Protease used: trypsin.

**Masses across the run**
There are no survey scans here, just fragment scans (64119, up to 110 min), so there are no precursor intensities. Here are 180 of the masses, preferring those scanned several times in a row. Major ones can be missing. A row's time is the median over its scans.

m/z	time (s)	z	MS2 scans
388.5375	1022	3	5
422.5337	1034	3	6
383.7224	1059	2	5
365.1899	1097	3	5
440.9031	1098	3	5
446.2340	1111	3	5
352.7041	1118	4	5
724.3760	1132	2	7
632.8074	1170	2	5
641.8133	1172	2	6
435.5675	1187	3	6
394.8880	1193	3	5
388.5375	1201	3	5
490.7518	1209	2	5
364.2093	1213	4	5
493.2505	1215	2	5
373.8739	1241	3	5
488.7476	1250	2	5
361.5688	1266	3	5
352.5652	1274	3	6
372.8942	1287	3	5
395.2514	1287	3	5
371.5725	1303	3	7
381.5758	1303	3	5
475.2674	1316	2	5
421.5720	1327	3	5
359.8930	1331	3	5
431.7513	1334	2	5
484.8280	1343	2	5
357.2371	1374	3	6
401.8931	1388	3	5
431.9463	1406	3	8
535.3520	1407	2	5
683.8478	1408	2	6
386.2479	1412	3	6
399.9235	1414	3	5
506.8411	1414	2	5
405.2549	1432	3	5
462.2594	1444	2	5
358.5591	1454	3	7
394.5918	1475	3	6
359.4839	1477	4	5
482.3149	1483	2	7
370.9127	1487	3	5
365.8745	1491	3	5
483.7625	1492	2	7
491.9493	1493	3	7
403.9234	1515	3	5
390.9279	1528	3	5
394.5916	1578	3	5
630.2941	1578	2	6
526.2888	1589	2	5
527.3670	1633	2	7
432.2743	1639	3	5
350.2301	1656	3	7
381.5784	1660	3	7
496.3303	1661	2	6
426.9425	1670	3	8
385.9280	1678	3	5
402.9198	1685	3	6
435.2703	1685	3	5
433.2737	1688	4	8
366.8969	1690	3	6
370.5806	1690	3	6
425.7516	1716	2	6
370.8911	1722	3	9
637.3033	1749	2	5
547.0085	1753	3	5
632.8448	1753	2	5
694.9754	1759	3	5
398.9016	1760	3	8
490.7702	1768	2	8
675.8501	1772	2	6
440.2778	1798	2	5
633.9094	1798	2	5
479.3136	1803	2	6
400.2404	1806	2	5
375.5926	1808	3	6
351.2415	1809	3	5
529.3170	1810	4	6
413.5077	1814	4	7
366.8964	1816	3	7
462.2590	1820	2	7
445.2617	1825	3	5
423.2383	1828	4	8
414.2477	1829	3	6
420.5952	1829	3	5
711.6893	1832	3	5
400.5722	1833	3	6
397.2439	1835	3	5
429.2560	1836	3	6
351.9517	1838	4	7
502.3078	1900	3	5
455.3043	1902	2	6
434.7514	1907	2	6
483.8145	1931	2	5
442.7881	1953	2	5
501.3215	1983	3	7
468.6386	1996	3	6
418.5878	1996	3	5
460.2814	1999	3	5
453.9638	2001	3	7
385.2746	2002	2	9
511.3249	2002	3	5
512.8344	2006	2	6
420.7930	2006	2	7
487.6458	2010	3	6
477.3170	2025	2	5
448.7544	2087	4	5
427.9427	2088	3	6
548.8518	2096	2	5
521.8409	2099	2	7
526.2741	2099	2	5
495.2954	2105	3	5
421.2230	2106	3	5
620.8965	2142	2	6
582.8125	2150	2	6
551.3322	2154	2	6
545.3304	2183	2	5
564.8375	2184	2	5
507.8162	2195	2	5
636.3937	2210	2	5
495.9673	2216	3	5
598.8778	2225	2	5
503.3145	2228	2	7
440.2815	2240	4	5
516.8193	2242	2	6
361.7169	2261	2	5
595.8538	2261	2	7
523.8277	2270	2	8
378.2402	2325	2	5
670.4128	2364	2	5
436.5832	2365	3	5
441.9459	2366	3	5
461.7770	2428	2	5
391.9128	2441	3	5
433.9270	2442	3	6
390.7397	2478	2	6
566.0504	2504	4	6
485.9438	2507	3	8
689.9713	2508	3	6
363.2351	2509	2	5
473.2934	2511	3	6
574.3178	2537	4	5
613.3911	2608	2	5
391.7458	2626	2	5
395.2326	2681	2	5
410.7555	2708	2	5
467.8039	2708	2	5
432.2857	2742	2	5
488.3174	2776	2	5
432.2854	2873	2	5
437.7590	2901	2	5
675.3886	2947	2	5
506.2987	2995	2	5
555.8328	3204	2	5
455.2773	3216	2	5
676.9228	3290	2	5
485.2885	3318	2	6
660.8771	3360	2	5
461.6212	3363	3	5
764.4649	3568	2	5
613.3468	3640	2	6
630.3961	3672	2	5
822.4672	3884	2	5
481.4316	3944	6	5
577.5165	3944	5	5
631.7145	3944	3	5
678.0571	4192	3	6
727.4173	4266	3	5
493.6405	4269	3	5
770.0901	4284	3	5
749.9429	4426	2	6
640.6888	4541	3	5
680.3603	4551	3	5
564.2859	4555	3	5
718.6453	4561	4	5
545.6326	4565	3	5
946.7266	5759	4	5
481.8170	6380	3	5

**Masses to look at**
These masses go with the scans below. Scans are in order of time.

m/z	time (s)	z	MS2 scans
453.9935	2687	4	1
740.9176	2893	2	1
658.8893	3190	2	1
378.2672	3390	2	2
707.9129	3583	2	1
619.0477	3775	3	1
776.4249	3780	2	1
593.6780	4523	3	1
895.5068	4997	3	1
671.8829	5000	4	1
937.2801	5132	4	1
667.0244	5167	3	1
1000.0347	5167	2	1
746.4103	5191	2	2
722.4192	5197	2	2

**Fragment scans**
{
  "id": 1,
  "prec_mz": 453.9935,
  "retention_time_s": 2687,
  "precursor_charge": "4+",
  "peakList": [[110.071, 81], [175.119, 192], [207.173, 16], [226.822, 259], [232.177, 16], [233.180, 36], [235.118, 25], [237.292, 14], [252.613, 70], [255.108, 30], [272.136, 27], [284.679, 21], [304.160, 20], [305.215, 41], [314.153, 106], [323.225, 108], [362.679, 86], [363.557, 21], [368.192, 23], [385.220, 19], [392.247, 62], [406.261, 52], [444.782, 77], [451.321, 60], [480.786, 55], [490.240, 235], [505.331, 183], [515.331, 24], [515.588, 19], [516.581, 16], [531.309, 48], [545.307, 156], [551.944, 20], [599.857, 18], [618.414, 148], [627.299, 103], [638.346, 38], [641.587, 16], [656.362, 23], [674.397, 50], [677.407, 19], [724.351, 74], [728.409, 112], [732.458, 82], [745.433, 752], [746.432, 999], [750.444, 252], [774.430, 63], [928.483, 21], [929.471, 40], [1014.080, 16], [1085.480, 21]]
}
Ion assignments: none made
Possible peptides: unidentified

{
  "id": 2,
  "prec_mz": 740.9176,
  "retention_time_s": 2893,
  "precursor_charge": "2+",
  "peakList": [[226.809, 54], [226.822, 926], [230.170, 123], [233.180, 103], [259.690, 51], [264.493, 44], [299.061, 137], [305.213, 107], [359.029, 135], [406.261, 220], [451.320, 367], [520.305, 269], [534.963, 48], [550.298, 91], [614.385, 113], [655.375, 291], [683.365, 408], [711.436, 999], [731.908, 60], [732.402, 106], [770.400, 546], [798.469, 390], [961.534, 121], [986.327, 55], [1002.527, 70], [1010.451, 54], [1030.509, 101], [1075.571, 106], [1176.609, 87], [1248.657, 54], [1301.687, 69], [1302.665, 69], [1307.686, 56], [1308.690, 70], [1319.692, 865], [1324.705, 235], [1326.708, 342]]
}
Ion assignments:
305.21	intact tag
406.26	b_1
451.32	y_1
520.31	b_2
614.39	y_2
655.38	a_3
683.37	b_3
711.44	y_3
731.91	parent-H2O++
732.40	parent-NH3++
770.40	b_4
798.47	y_4
961.53	y_5
1002.53	a_6
1030.51	b_6
1075.57	y_6
Possible peptides:
- (tmtpro)-TNYSPYK(tmtpro) - 99%

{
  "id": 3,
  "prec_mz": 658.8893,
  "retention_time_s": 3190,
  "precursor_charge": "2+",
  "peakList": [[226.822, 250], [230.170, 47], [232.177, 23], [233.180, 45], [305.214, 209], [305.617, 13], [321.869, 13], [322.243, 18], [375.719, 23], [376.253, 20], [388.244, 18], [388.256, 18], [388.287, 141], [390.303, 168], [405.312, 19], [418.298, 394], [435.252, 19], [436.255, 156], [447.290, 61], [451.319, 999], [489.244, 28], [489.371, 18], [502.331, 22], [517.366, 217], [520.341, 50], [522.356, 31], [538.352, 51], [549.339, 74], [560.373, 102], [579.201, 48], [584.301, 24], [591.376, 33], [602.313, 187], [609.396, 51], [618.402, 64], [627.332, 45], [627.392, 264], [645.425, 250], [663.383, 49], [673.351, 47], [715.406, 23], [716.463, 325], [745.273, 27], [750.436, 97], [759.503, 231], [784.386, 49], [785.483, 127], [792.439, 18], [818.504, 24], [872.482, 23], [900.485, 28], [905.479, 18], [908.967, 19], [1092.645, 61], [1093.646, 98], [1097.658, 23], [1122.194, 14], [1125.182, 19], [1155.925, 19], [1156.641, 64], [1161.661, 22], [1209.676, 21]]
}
Ion assignments: none made
Possible peptides: unknown

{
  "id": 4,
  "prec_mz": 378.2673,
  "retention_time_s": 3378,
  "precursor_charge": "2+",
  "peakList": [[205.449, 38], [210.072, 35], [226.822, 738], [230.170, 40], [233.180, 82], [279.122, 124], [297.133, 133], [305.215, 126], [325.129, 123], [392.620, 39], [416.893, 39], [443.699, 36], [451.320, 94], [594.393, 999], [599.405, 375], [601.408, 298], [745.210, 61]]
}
Ion assignments: none made
Possible peptides: no peptide assigned

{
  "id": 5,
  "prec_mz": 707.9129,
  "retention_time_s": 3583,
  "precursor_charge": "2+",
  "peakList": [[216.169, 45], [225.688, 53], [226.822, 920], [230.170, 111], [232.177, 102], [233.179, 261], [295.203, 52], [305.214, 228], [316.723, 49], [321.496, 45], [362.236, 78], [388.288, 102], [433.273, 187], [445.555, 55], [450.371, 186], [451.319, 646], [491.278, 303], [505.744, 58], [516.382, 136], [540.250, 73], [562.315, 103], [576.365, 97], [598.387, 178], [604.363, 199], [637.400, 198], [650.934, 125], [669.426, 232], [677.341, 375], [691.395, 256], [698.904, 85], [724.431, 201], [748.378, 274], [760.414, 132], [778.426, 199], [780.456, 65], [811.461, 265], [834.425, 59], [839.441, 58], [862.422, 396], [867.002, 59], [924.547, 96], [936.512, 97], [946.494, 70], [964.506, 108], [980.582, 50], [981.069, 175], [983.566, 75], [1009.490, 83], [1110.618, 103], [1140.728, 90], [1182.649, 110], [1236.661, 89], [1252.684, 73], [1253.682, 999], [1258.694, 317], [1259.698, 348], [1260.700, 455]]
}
Ion assignments:
305.21	intact tag
362.24	b_1
451.32	y_1
491.28	b_2
576.37	a_3
604.36	b_3
637.40	y_2
691.40	b_4
698.90	parent-H2O++
724.43	y_3
760.41	b_5-H2O
778.43	b_5
811.46	y_4
924.55	y_5
936.51	a_6
946.49	b_6-H2O
964.51	b_6
Possible peptides:
- (tmtpro)-GEISSWK(tmtpro) - 99%

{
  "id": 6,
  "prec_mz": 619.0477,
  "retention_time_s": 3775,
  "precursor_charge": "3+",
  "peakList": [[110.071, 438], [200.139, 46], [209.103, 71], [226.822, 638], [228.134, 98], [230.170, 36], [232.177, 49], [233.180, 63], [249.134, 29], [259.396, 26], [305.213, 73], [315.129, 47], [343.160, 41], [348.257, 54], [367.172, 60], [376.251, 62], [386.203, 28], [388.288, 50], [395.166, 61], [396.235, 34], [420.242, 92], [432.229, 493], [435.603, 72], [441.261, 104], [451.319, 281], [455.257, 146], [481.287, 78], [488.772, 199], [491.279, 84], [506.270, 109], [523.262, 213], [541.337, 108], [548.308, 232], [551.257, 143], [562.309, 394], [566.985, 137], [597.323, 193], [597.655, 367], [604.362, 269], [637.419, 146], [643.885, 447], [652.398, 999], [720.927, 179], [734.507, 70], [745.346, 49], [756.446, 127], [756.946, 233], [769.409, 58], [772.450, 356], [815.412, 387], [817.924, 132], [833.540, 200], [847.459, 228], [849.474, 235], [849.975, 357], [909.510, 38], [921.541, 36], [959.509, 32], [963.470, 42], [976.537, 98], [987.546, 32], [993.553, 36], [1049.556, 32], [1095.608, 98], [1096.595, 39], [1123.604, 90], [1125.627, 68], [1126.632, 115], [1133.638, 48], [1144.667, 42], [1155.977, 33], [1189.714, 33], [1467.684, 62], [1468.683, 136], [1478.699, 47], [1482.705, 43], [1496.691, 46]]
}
Ion assignments:
110.07	Imm-H
305.21	intact tag
451.32	y_1
455.26	b_6++
604.36	b_3
637.42	y_3
772.45	b_5
833.54	y_5
909.51	b_6
Possible peptides:
- (tmtpro)-EAVPAHLPVSVK(tmtpro) - 55%

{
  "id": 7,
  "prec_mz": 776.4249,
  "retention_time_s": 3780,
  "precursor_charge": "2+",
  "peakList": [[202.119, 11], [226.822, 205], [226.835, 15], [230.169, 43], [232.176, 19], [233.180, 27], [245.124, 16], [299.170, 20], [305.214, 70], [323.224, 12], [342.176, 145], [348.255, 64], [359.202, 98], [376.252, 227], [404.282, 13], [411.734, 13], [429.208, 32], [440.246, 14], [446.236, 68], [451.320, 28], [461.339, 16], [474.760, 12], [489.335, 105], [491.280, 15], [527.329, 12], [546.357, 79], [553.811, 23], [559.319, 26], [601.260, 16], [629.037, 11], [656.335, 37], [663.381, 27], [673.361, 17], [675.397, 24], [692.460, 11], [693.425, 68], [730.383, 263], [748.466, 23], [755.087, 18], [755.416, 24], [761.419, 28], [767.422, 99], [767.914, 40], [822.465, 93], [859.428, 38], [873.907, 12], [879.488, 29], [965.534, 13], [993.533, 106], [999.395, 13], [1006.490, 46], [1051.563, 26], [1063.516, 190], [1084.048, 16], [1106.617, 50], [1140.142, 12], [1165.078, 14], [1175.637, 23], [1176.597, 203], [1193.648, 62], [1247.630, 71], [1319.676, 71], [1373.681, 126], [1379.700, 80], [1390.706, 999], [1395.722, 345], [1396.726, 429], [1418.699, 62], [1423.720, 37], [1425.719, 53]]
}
Ion assignments:
245.12	y_2-NH3
305.21	intact tag
342.18	y_3-NH3
348.26	a_1
359.20	y_3
376.25	b_1
429.21	y_4-NH3
446.24	y_4
461.34	a_2
489.34	b_2
546.36	b_3
559.32	y_5
656.34	y_6-NH3
673.36	y_6
693.43	b_4
730.38	y_7
767.42	parent-H2O++
767.91	parent-NH3++
822.47	b_5
859.43	y_8
879.49	b_6
965.53	a_7
993.53	b_7
1006.49	y_9
1063.52	y_10
1106.62	b_8
1175.64	b_9-H2O
1176.60	y_11
1193.65	b_9
Possible peptides:
- (tmtpro)-ALGFEGNLSPSR - 99%

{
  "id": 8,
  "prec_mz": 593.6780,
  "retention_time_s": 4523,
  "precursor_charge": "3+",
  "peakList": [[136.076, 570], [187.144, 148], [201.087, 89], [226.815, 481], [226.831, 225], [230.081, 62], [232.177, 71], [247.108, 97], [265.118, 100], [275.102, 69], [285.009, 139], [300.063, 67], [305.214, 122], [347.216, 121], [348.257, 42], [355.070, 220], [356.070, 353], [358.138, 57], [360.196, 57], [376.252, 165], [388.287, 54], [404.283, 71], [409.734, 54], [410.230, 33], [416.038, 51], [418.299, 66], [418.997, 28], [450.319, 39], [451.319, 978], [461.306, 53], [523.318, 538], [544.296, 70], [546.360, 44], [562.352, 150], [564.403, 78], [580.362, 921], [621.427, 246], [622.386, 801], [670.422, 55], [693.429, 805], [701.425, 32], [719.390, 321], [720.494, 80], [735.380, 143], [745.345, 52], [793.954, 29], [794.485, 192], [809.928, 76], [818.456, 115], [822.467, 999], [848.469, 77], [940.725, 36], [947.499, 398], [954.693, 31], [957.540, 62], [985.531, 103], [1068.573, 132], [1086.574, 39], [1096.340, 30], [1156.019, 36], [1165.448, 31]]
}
Ion assignments:
136.08	Imm-Y
201.09	int. AE
247.11	int. YT-H2O
265.12	int. YT
305.21	intact tag
348.26	a_1
376.25	b_1
451.32	y_1
523.32	b_2
562.35	y_2-H2O
580.36	y_2
622.39	b_3
693.43	b_4
794.49	y_4
822.47	b_5
957.54	a_6
985.53	b_6
1068.57	b_7-H2O
1086.57	b_7
Possible peptides:
- (tmtpro)-AFVAEYTLEK(tmtpro) - 99%

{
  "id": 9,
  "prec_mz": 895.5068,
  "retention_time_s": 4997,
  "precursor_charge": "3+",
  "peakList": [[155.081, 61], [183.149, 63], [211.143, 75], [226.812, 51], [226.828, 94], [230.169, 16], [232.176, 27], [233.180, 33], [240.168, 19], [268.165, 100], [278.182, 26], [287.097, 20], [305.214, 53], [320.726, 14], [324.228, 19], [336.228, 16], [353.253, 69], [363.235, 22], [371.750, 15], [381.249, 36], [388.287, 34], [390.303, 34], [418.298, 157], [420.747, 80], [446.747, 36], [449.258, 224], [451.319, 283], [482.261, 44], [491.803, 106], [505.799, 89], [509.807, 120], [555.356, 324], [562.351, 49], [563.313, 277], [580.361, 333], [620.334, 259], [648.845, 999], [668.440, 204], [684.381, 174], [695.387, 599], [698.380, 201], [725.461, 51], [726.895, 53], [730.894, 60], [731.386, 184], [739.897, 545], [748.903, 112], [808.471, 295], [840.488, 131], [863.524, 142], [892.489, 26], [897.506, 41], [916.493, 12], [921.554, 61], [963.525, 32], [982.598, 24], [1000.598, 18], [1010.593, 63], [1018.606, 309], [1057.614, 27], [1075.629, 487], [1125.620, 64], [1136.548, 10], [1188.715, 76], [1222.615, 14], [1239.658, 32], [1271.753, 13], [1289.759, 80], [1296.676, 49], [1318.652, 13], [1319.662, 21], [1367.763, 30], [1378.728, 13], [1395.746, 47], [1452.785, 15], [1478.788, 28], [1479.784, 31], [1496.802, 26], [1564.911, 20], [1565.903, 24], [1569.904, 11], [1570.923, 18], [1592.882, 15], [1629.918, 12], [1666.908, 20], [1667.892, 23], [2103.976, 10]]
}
Ion assignments:
155.08	int. GP
183.15	int. PL-CO
211.14	int. PL
268.17	int. IGP
278.18	b_2++
287.10	int. DNG
305.21	intact tag
324.23	int. PLI
363.24	b_4++
381.25	int. IGPL
390.30	a_1
418.30	b_1
420.75	b_5++
449.26	b_6++
451.32	y_1
505.80	b_7++
509.81	y_6++
555.36	b_2
562.35	y_2-H2O
563.31	b_8++
580.36	y_2
620.33	b_9++
648.85	b_10++
668.44	b_3
695.39	y_3
698.38	b_11++
725.46	b_4
739.90	b_12-H2O++
748.90	b_12++
808.47	y_4
840.49	b_5
897.51	b_6
921.55	y_5
982.60	a_7
1000.60	y_6-H2O
1010.59	b_7
1018.61	y_6
1057.61	y_7-H2O
1075.63	y_7
1125.62	b_8
1188.72	y_8
1239.66	b_9
1271.75	y_9-H2O
1289.76	y_9
1296.68	b_10
1367.76	a_11
1378.73	b_11-NH3
1395.75	b_11
1478.79	b_12-H2O
1479.78	b_12-NH3
1496.80	b_12
1666.91	b_14
Possible peptides:
- (tmtpro)-LHIGDGLDNGVTIGPLIDEK(tmtpro) - 99%

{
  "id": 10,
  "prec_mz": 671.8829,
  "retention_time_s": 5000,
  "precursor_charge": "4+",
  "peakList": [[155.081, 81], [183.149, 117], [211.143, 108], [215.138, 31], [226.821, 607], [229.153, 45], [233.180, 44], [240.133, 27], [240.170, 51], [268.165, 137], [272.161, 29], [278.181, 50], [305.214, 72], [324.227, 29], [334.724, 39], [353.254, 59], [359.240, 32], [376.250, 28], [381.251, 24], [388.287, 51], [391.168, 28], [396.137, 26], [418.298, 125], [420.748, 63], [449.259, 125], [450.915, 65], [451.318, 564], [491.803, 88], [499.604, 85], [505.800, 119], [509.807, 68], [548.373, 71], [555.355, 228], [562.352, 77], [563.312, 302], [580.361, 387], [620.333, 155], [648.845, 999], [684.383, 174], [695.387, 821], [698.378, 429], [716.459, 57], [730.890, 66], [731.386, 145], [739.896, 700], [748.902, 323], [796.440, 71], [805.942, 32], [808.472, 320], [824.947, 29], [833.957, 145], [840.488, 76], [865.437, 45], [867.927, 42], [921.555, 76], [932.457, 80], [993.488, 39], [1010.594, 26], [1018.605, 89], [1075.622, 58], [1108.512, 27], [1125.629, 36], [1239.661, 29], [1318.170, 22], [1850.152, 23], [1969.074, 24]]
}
Same neutral mass as scan 9, at another charge and at about the same time. Recurring here: that scan's y_1, y_2, y_3, y_4, y_5, y_6, y_6++ and y_7.
Ion assignments:
155.08	int. GP
183.15	int. PL-CO
211.14	int. PL
215.14	int. TI
268.17	int. IGP
272.16	int. TIG
278.18	b_2++
305.21	intact tag
324.23	int. PLI
334.72	b_3++
381.25	int. IGPL
418.30	b_1
420.75	b_5++
449.26	b_6++
451.32	y_1
505.80	b_7++
509.81	y_6++
555.36	b_2
562.35	y_2-H2O
563.31	b_8++
580.36	y_2
620.33	b_9++
648.85	b_10++
695.39	y_3
698.38	b_11++
739.90	b_12-H2O++
748.90	b_12++
796.44	b_13-H2O++
808.47	y_4
824.95	b_14-H2O++
833.96	b_14++
840.49	b_5
921.56	y_5
1010.59	b_7
1018.61	y_6
1075.62	y_7
1125.63	b_8
1239.66	b_9
Possible peptides:
- (tmtpro)-LHIGDGLDNGVTIGPLIDEK(tmtpro) - 99%

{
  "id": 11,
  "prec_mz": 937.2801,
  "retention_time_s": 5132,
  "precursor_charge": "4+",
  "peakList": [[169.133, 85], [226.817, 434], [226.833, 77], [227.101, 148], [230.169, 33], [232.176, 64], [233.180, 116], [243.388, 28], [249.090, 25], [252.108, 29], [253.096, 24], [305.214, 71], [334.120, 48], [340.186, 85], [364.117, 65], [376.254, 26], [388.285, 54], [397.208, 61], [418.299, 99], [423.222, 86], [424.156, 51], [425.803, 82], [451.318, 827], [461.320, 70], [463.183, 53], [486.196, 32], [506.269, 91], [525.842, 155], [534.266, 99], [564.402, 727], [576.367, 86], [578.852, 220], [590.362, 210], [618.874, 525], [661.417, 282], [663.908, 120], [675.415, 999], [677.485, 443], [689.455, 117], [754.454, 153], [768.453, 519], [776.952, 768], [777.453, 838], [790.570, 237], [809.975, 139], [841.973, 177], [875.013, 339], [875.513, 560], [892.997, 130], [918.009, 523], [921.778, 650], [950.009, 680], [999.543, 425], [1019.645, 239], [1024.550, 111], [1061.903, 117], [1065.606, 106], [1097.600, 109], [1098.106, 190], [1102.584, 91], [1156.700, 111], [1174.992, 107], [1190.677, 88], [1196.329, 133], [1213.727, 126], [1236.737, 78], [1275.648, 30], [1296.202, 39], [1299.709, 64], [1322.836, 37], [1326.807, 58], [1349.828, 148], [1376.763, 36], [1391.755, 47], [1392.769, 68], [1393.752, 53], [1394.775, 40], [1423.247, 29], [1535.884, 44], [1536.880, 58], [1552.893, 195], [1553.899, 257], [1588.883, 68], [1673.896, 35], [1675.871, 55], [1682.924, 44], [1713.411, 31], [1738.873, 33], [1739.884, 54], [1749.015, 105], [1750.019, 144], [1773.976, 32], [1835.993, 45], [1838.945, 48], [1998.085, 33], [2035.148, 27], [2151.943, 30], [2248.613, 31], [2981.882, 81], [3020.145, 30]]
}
Ion assignments:
227.10	int. PE
249.09	int. M(ox)T
252.11	int. HN
305.21	intact tag
334.12	int. WM(ox)
340.19	int. PEL
364.12	int. M(ox)TD
397.21	int. PELG
418.30	b_1
423.22	int. PVPE
424.16	int. GHND
425.80	b_2++
451.32	y_1
461.32	b_3++
463.18	int. M(ox)TDV
525.84	b_4++
534.27	int. PELGH
564.40	y_2
578.85	y_7++
590.36	b_5++
618.87	b_6++
663.91	y_9++
675.42	b_7++
677.49	y_3
768.45	b_8++
776.95	y_11++
777.45	y_11++ isotope
790.57	y_4
841.97	b_9++
875.01	y_13++
875.51	y_13++ isotope
950.01	b_11++
999.54	b_12++
1019.65	y_6
1097.60	b_14++
1098.11	b_14++ isotope
1156.70	y_7
1213.73	y_8
1236.74	b_6
1326.81	y_9
1349.83	b_7
1535.88	b_8
1536.88	b_8 isotope
1552.89	y_11
1553.90	y_11 isotope
1682.92	b_9
1749.02	y_13
1750.02	y_13 isotope
1998.09	b_12
Possible peptides:
- (tmtpro)-LK(tmtpro)AEEGIWM(ox)TDVPVPELGHNDLLIK(tmtpro) - 99%

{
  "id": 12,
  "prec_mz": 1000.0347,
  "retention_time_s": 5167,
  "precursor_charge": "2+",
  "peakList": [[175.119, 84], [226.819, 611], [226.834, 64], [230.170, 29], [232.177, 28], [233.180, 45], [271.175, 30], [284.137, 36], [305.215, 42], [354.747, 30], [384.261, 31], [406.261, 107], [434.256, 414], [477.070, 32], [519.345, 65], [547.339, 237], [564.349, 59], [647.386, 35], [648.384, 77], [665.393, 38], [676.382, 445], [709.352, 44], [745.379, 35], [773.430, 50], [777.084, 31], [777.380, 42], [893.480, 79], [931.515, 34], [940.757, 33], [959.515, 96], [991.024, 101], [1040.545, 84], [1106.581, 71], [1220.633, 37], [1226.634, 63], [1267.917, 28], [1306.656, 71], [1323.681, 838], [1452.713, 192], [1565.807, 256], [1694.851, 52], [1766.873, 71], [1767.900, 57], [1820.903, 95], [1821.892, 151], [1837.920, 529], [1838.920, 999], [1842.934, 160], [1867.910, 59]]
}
Ion assignments:
175.12	y_1
271.18	y_2-NH3
284.14	int. PW
305.22	intact tag
384.26	y_3-NH3
406.26	a_1
434.26	b_1
519.35	a_2
547.34	b_2
564.35	y_4
647.39	y_5-H2O
648.38	a_3
665.39	y_5
676.38	b_3
773.43	b_4
893.48	y_7
931.52	a_5
959.52	b_5
991.02	parent-H2O++
1040.55	y_8
1106.58	b_6
1220.63	b_7
1226.63	y_9
1306.66	y_10-NH3
1323.68	y_10
1452.71	y_11
1565.81	y_12
Possible peptides:
- (tmtpro)-EIEPWFNNTYILR - 99%

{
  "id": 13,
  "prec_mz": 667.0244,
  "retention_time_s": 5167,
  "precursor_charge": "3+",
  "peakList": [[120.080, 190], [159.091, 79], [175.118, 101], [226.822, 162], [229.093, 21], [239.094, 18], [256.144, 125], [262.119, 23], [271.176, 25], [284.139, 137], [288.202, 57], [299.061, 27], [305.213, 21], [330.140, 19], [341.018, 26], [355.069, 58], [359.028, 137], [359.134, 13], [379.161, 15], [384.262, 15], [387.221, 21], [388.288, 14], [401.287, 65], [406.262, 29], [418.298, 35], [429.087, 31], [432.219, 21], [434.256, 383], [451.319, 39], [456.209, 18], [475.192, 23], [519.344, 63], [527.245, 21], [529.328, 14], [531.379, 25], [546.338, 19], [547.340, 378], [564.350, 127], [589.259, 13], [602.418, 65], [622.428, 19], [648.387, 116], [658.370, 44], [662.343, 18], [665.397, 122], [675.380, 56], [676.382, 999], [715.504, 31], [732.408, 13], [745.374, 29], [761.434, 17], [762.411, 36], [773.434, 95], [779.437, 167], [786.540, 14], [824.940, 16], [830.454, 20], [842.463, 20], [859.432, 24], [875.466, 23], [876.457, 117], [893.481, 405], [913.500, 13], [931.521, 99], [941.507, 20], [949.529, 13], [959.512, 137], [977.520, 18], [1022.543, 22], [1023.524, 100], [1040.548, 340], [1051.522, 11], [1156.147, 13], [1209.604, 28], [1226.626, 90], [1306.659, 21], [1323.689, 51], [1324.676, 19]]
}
The same neutral mass as scan 12, at another charge and at about the same time. Shared peaks include scan 12's b_5, y_1, y_4, y_5, y_7, y_8, y_9 and y_10.
Ion assignments:
120.08	Imm-F
159.09	Imm-W
175.12	y_1
229.09	int. NN
256.14	int. PW-CO
262.12	int. FN
271.18	y_2-NH3
284.14	int. PW
288.20	y_2
305.21	intact tag
330.14	int. NNT
379.16	int. NTY
384.26	y_3-NH3
401.29	y_3
406.26	a_1
434.26	b_1
519.34	a_2
529.33	b_2-H2O
546.34	y_4-H2O
547.34	b_2
564.35	y_4
648.39	a_3
658.37	b_3-H2O
662.34	y_10++
665.40	y_5
676.38	b_3
761.43	y_6-H2O
762.41	y_6-NH3
773.43	b_4
779.44	y_6
875.47	y_7-H2O
876.46	y_7-NH3
893.48	y_7
931.52	a_5
941.51	b_5-H2O
959.51	b_5
1022.54	y_8-H2O
1023.52	y_8-NH3
1040.55	y_8
1209.60	y_9-NH3
1226.63	y_9
1306.66	y_10-NH3
1323.69	y_10
Possible peptides:
- (tmtpro)-EIEPWFNNTYILR - 99%
Looks chimeric with: (tmtpro)-ILALAETNAELEK(tmtpro)LDAEGR [z=4] - y_4 432.22, b_2 531.38, b_3 602.42, b_4 715.50, b_5 786.54

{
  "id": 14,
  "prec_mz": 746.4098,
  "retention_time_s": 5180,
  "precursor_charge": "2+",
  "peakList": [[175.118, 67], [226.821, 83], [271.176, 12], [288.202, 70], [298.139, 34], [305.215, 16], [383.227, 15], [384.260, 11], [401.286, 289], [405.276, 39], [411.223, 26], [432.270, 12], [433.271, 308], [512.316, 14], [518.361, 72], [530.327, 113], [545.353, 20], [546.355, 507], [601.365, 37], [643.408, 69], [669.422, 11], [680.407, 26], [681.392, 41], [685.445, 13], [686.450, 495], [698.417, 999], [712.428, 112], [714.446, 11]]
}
Ion assignments:
175.12	y_1
271.18	y_2-NH3
288.20	y_2
298.14	int. PAE
305.22	intact tag
384.26	y_3-NH3
401.29	y_3
405.28	a_1
411.22	int. PAEL
433.27	b_1
512.32	y_4-H2O
518.36	a_2
530.33	y_4
546.36	b_2
601.37	y_5
643.41	b_3
680.41	y_6-H2O
681.39	y_6-NH3
698.42	y_6
Possible peptides:
- (tmtpro)-QLPC(triox)PAELLR - 90%

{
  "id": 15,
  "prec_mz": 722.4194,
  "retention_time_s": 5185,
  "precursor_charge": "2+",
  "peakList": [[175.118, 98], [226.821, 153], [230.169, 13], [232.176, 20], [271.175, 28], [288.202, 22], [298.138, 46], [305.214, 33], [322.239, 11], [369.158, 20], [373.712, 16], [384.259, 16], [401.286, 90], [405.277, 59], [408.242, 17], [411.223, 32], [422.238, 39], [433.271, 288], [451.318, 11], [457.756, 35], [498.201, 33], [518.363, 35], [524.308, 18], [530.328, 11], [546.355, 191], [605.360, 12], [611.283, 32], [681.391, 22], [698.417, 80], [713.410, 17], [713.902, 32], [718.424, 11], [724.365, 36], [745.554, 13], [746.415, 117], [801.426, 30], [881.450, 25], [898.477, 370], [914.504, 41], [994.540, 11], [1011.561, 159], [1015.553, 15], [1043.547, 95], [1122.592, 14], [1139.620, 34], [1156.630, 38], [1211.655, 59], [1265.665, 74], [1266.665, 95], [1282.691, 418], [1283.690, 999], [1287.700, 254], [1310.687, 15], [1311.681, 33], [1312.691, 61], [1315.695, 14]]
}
Compared with scan 14, this peptide measures about 47.98 Da lighter. Shared peaks include scan 14's b_1, b_2, y_1, y_2, y_3, y_4 and y_6.
Ion assignments:
175.12	y_1
271.18	y_2-NH3
288.20	y_2
298.14	int. PAE
305.21	intact tag
369.16	int. PCPA
384.26	y_3-NH3
401.29	y_3
405.28	a_1
411.22	int. PAEL
433.27	b_1
498.20	int. PCPAE
518.36	a_2
524.31	int. PAELL
530.33	y_4
546.36	b_2
611.28	int. PCPAEL
681.39	y_6-NH3
698.42	y_6
713.41	parent-H2O++
713.90	parent-NH3++
718.42	a_4
746.42	b_4
801.43	y_7
881.45	y_8-NH3
898.48	y_8
914.50	b_6
994.54	y_9-NH3
1011.56	y_9
1015.55	a_7
1043.55	b_7
1156.63	b_8
Possible peptides:
- (tmtpro)-QLPCPAELLR - 99%

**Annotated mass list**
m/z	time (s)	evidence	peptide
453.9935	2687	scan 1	no label
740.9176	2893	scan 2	(tmtpro)-TNYSPYK(tmtpro)
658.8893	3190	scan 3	no label
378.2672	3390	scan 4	no label
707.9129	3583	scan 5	(tmtpro)-GEISSWK(tmtpro)
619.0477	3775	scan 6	(tmtpro)-EAVPAHLPVSVK(tmtpro) (uncertain)
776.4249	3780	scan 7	(tmtpro)-ALGFEGNLSPSR
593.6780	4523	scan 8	(tmtpro)-AFVAEYTLEK(tmtpro)
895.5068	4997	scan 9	(tmtpro)-LHIGDGLDNGVTIGPLIDEK(tmtpro)
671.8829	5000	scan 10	(tmtpro)-LHIGDGLDNGVTIGPLIDEK(tmtpro)
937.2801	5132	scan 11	(tmtpro)-LK(tmtpro)AEEGIWM(ox)TDVPVPELGHNDLLIK(tmtpro)
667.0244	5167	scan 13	(tmtpro)-EIEPWFNNTYILR
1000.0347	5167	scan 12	(tmtpro)-EIEPWFNNTYILR
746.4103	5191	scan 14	(tmtpro)-QLPC(triox)PAELLR
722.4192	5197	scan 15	(tmtpro)-QLPCPAELLR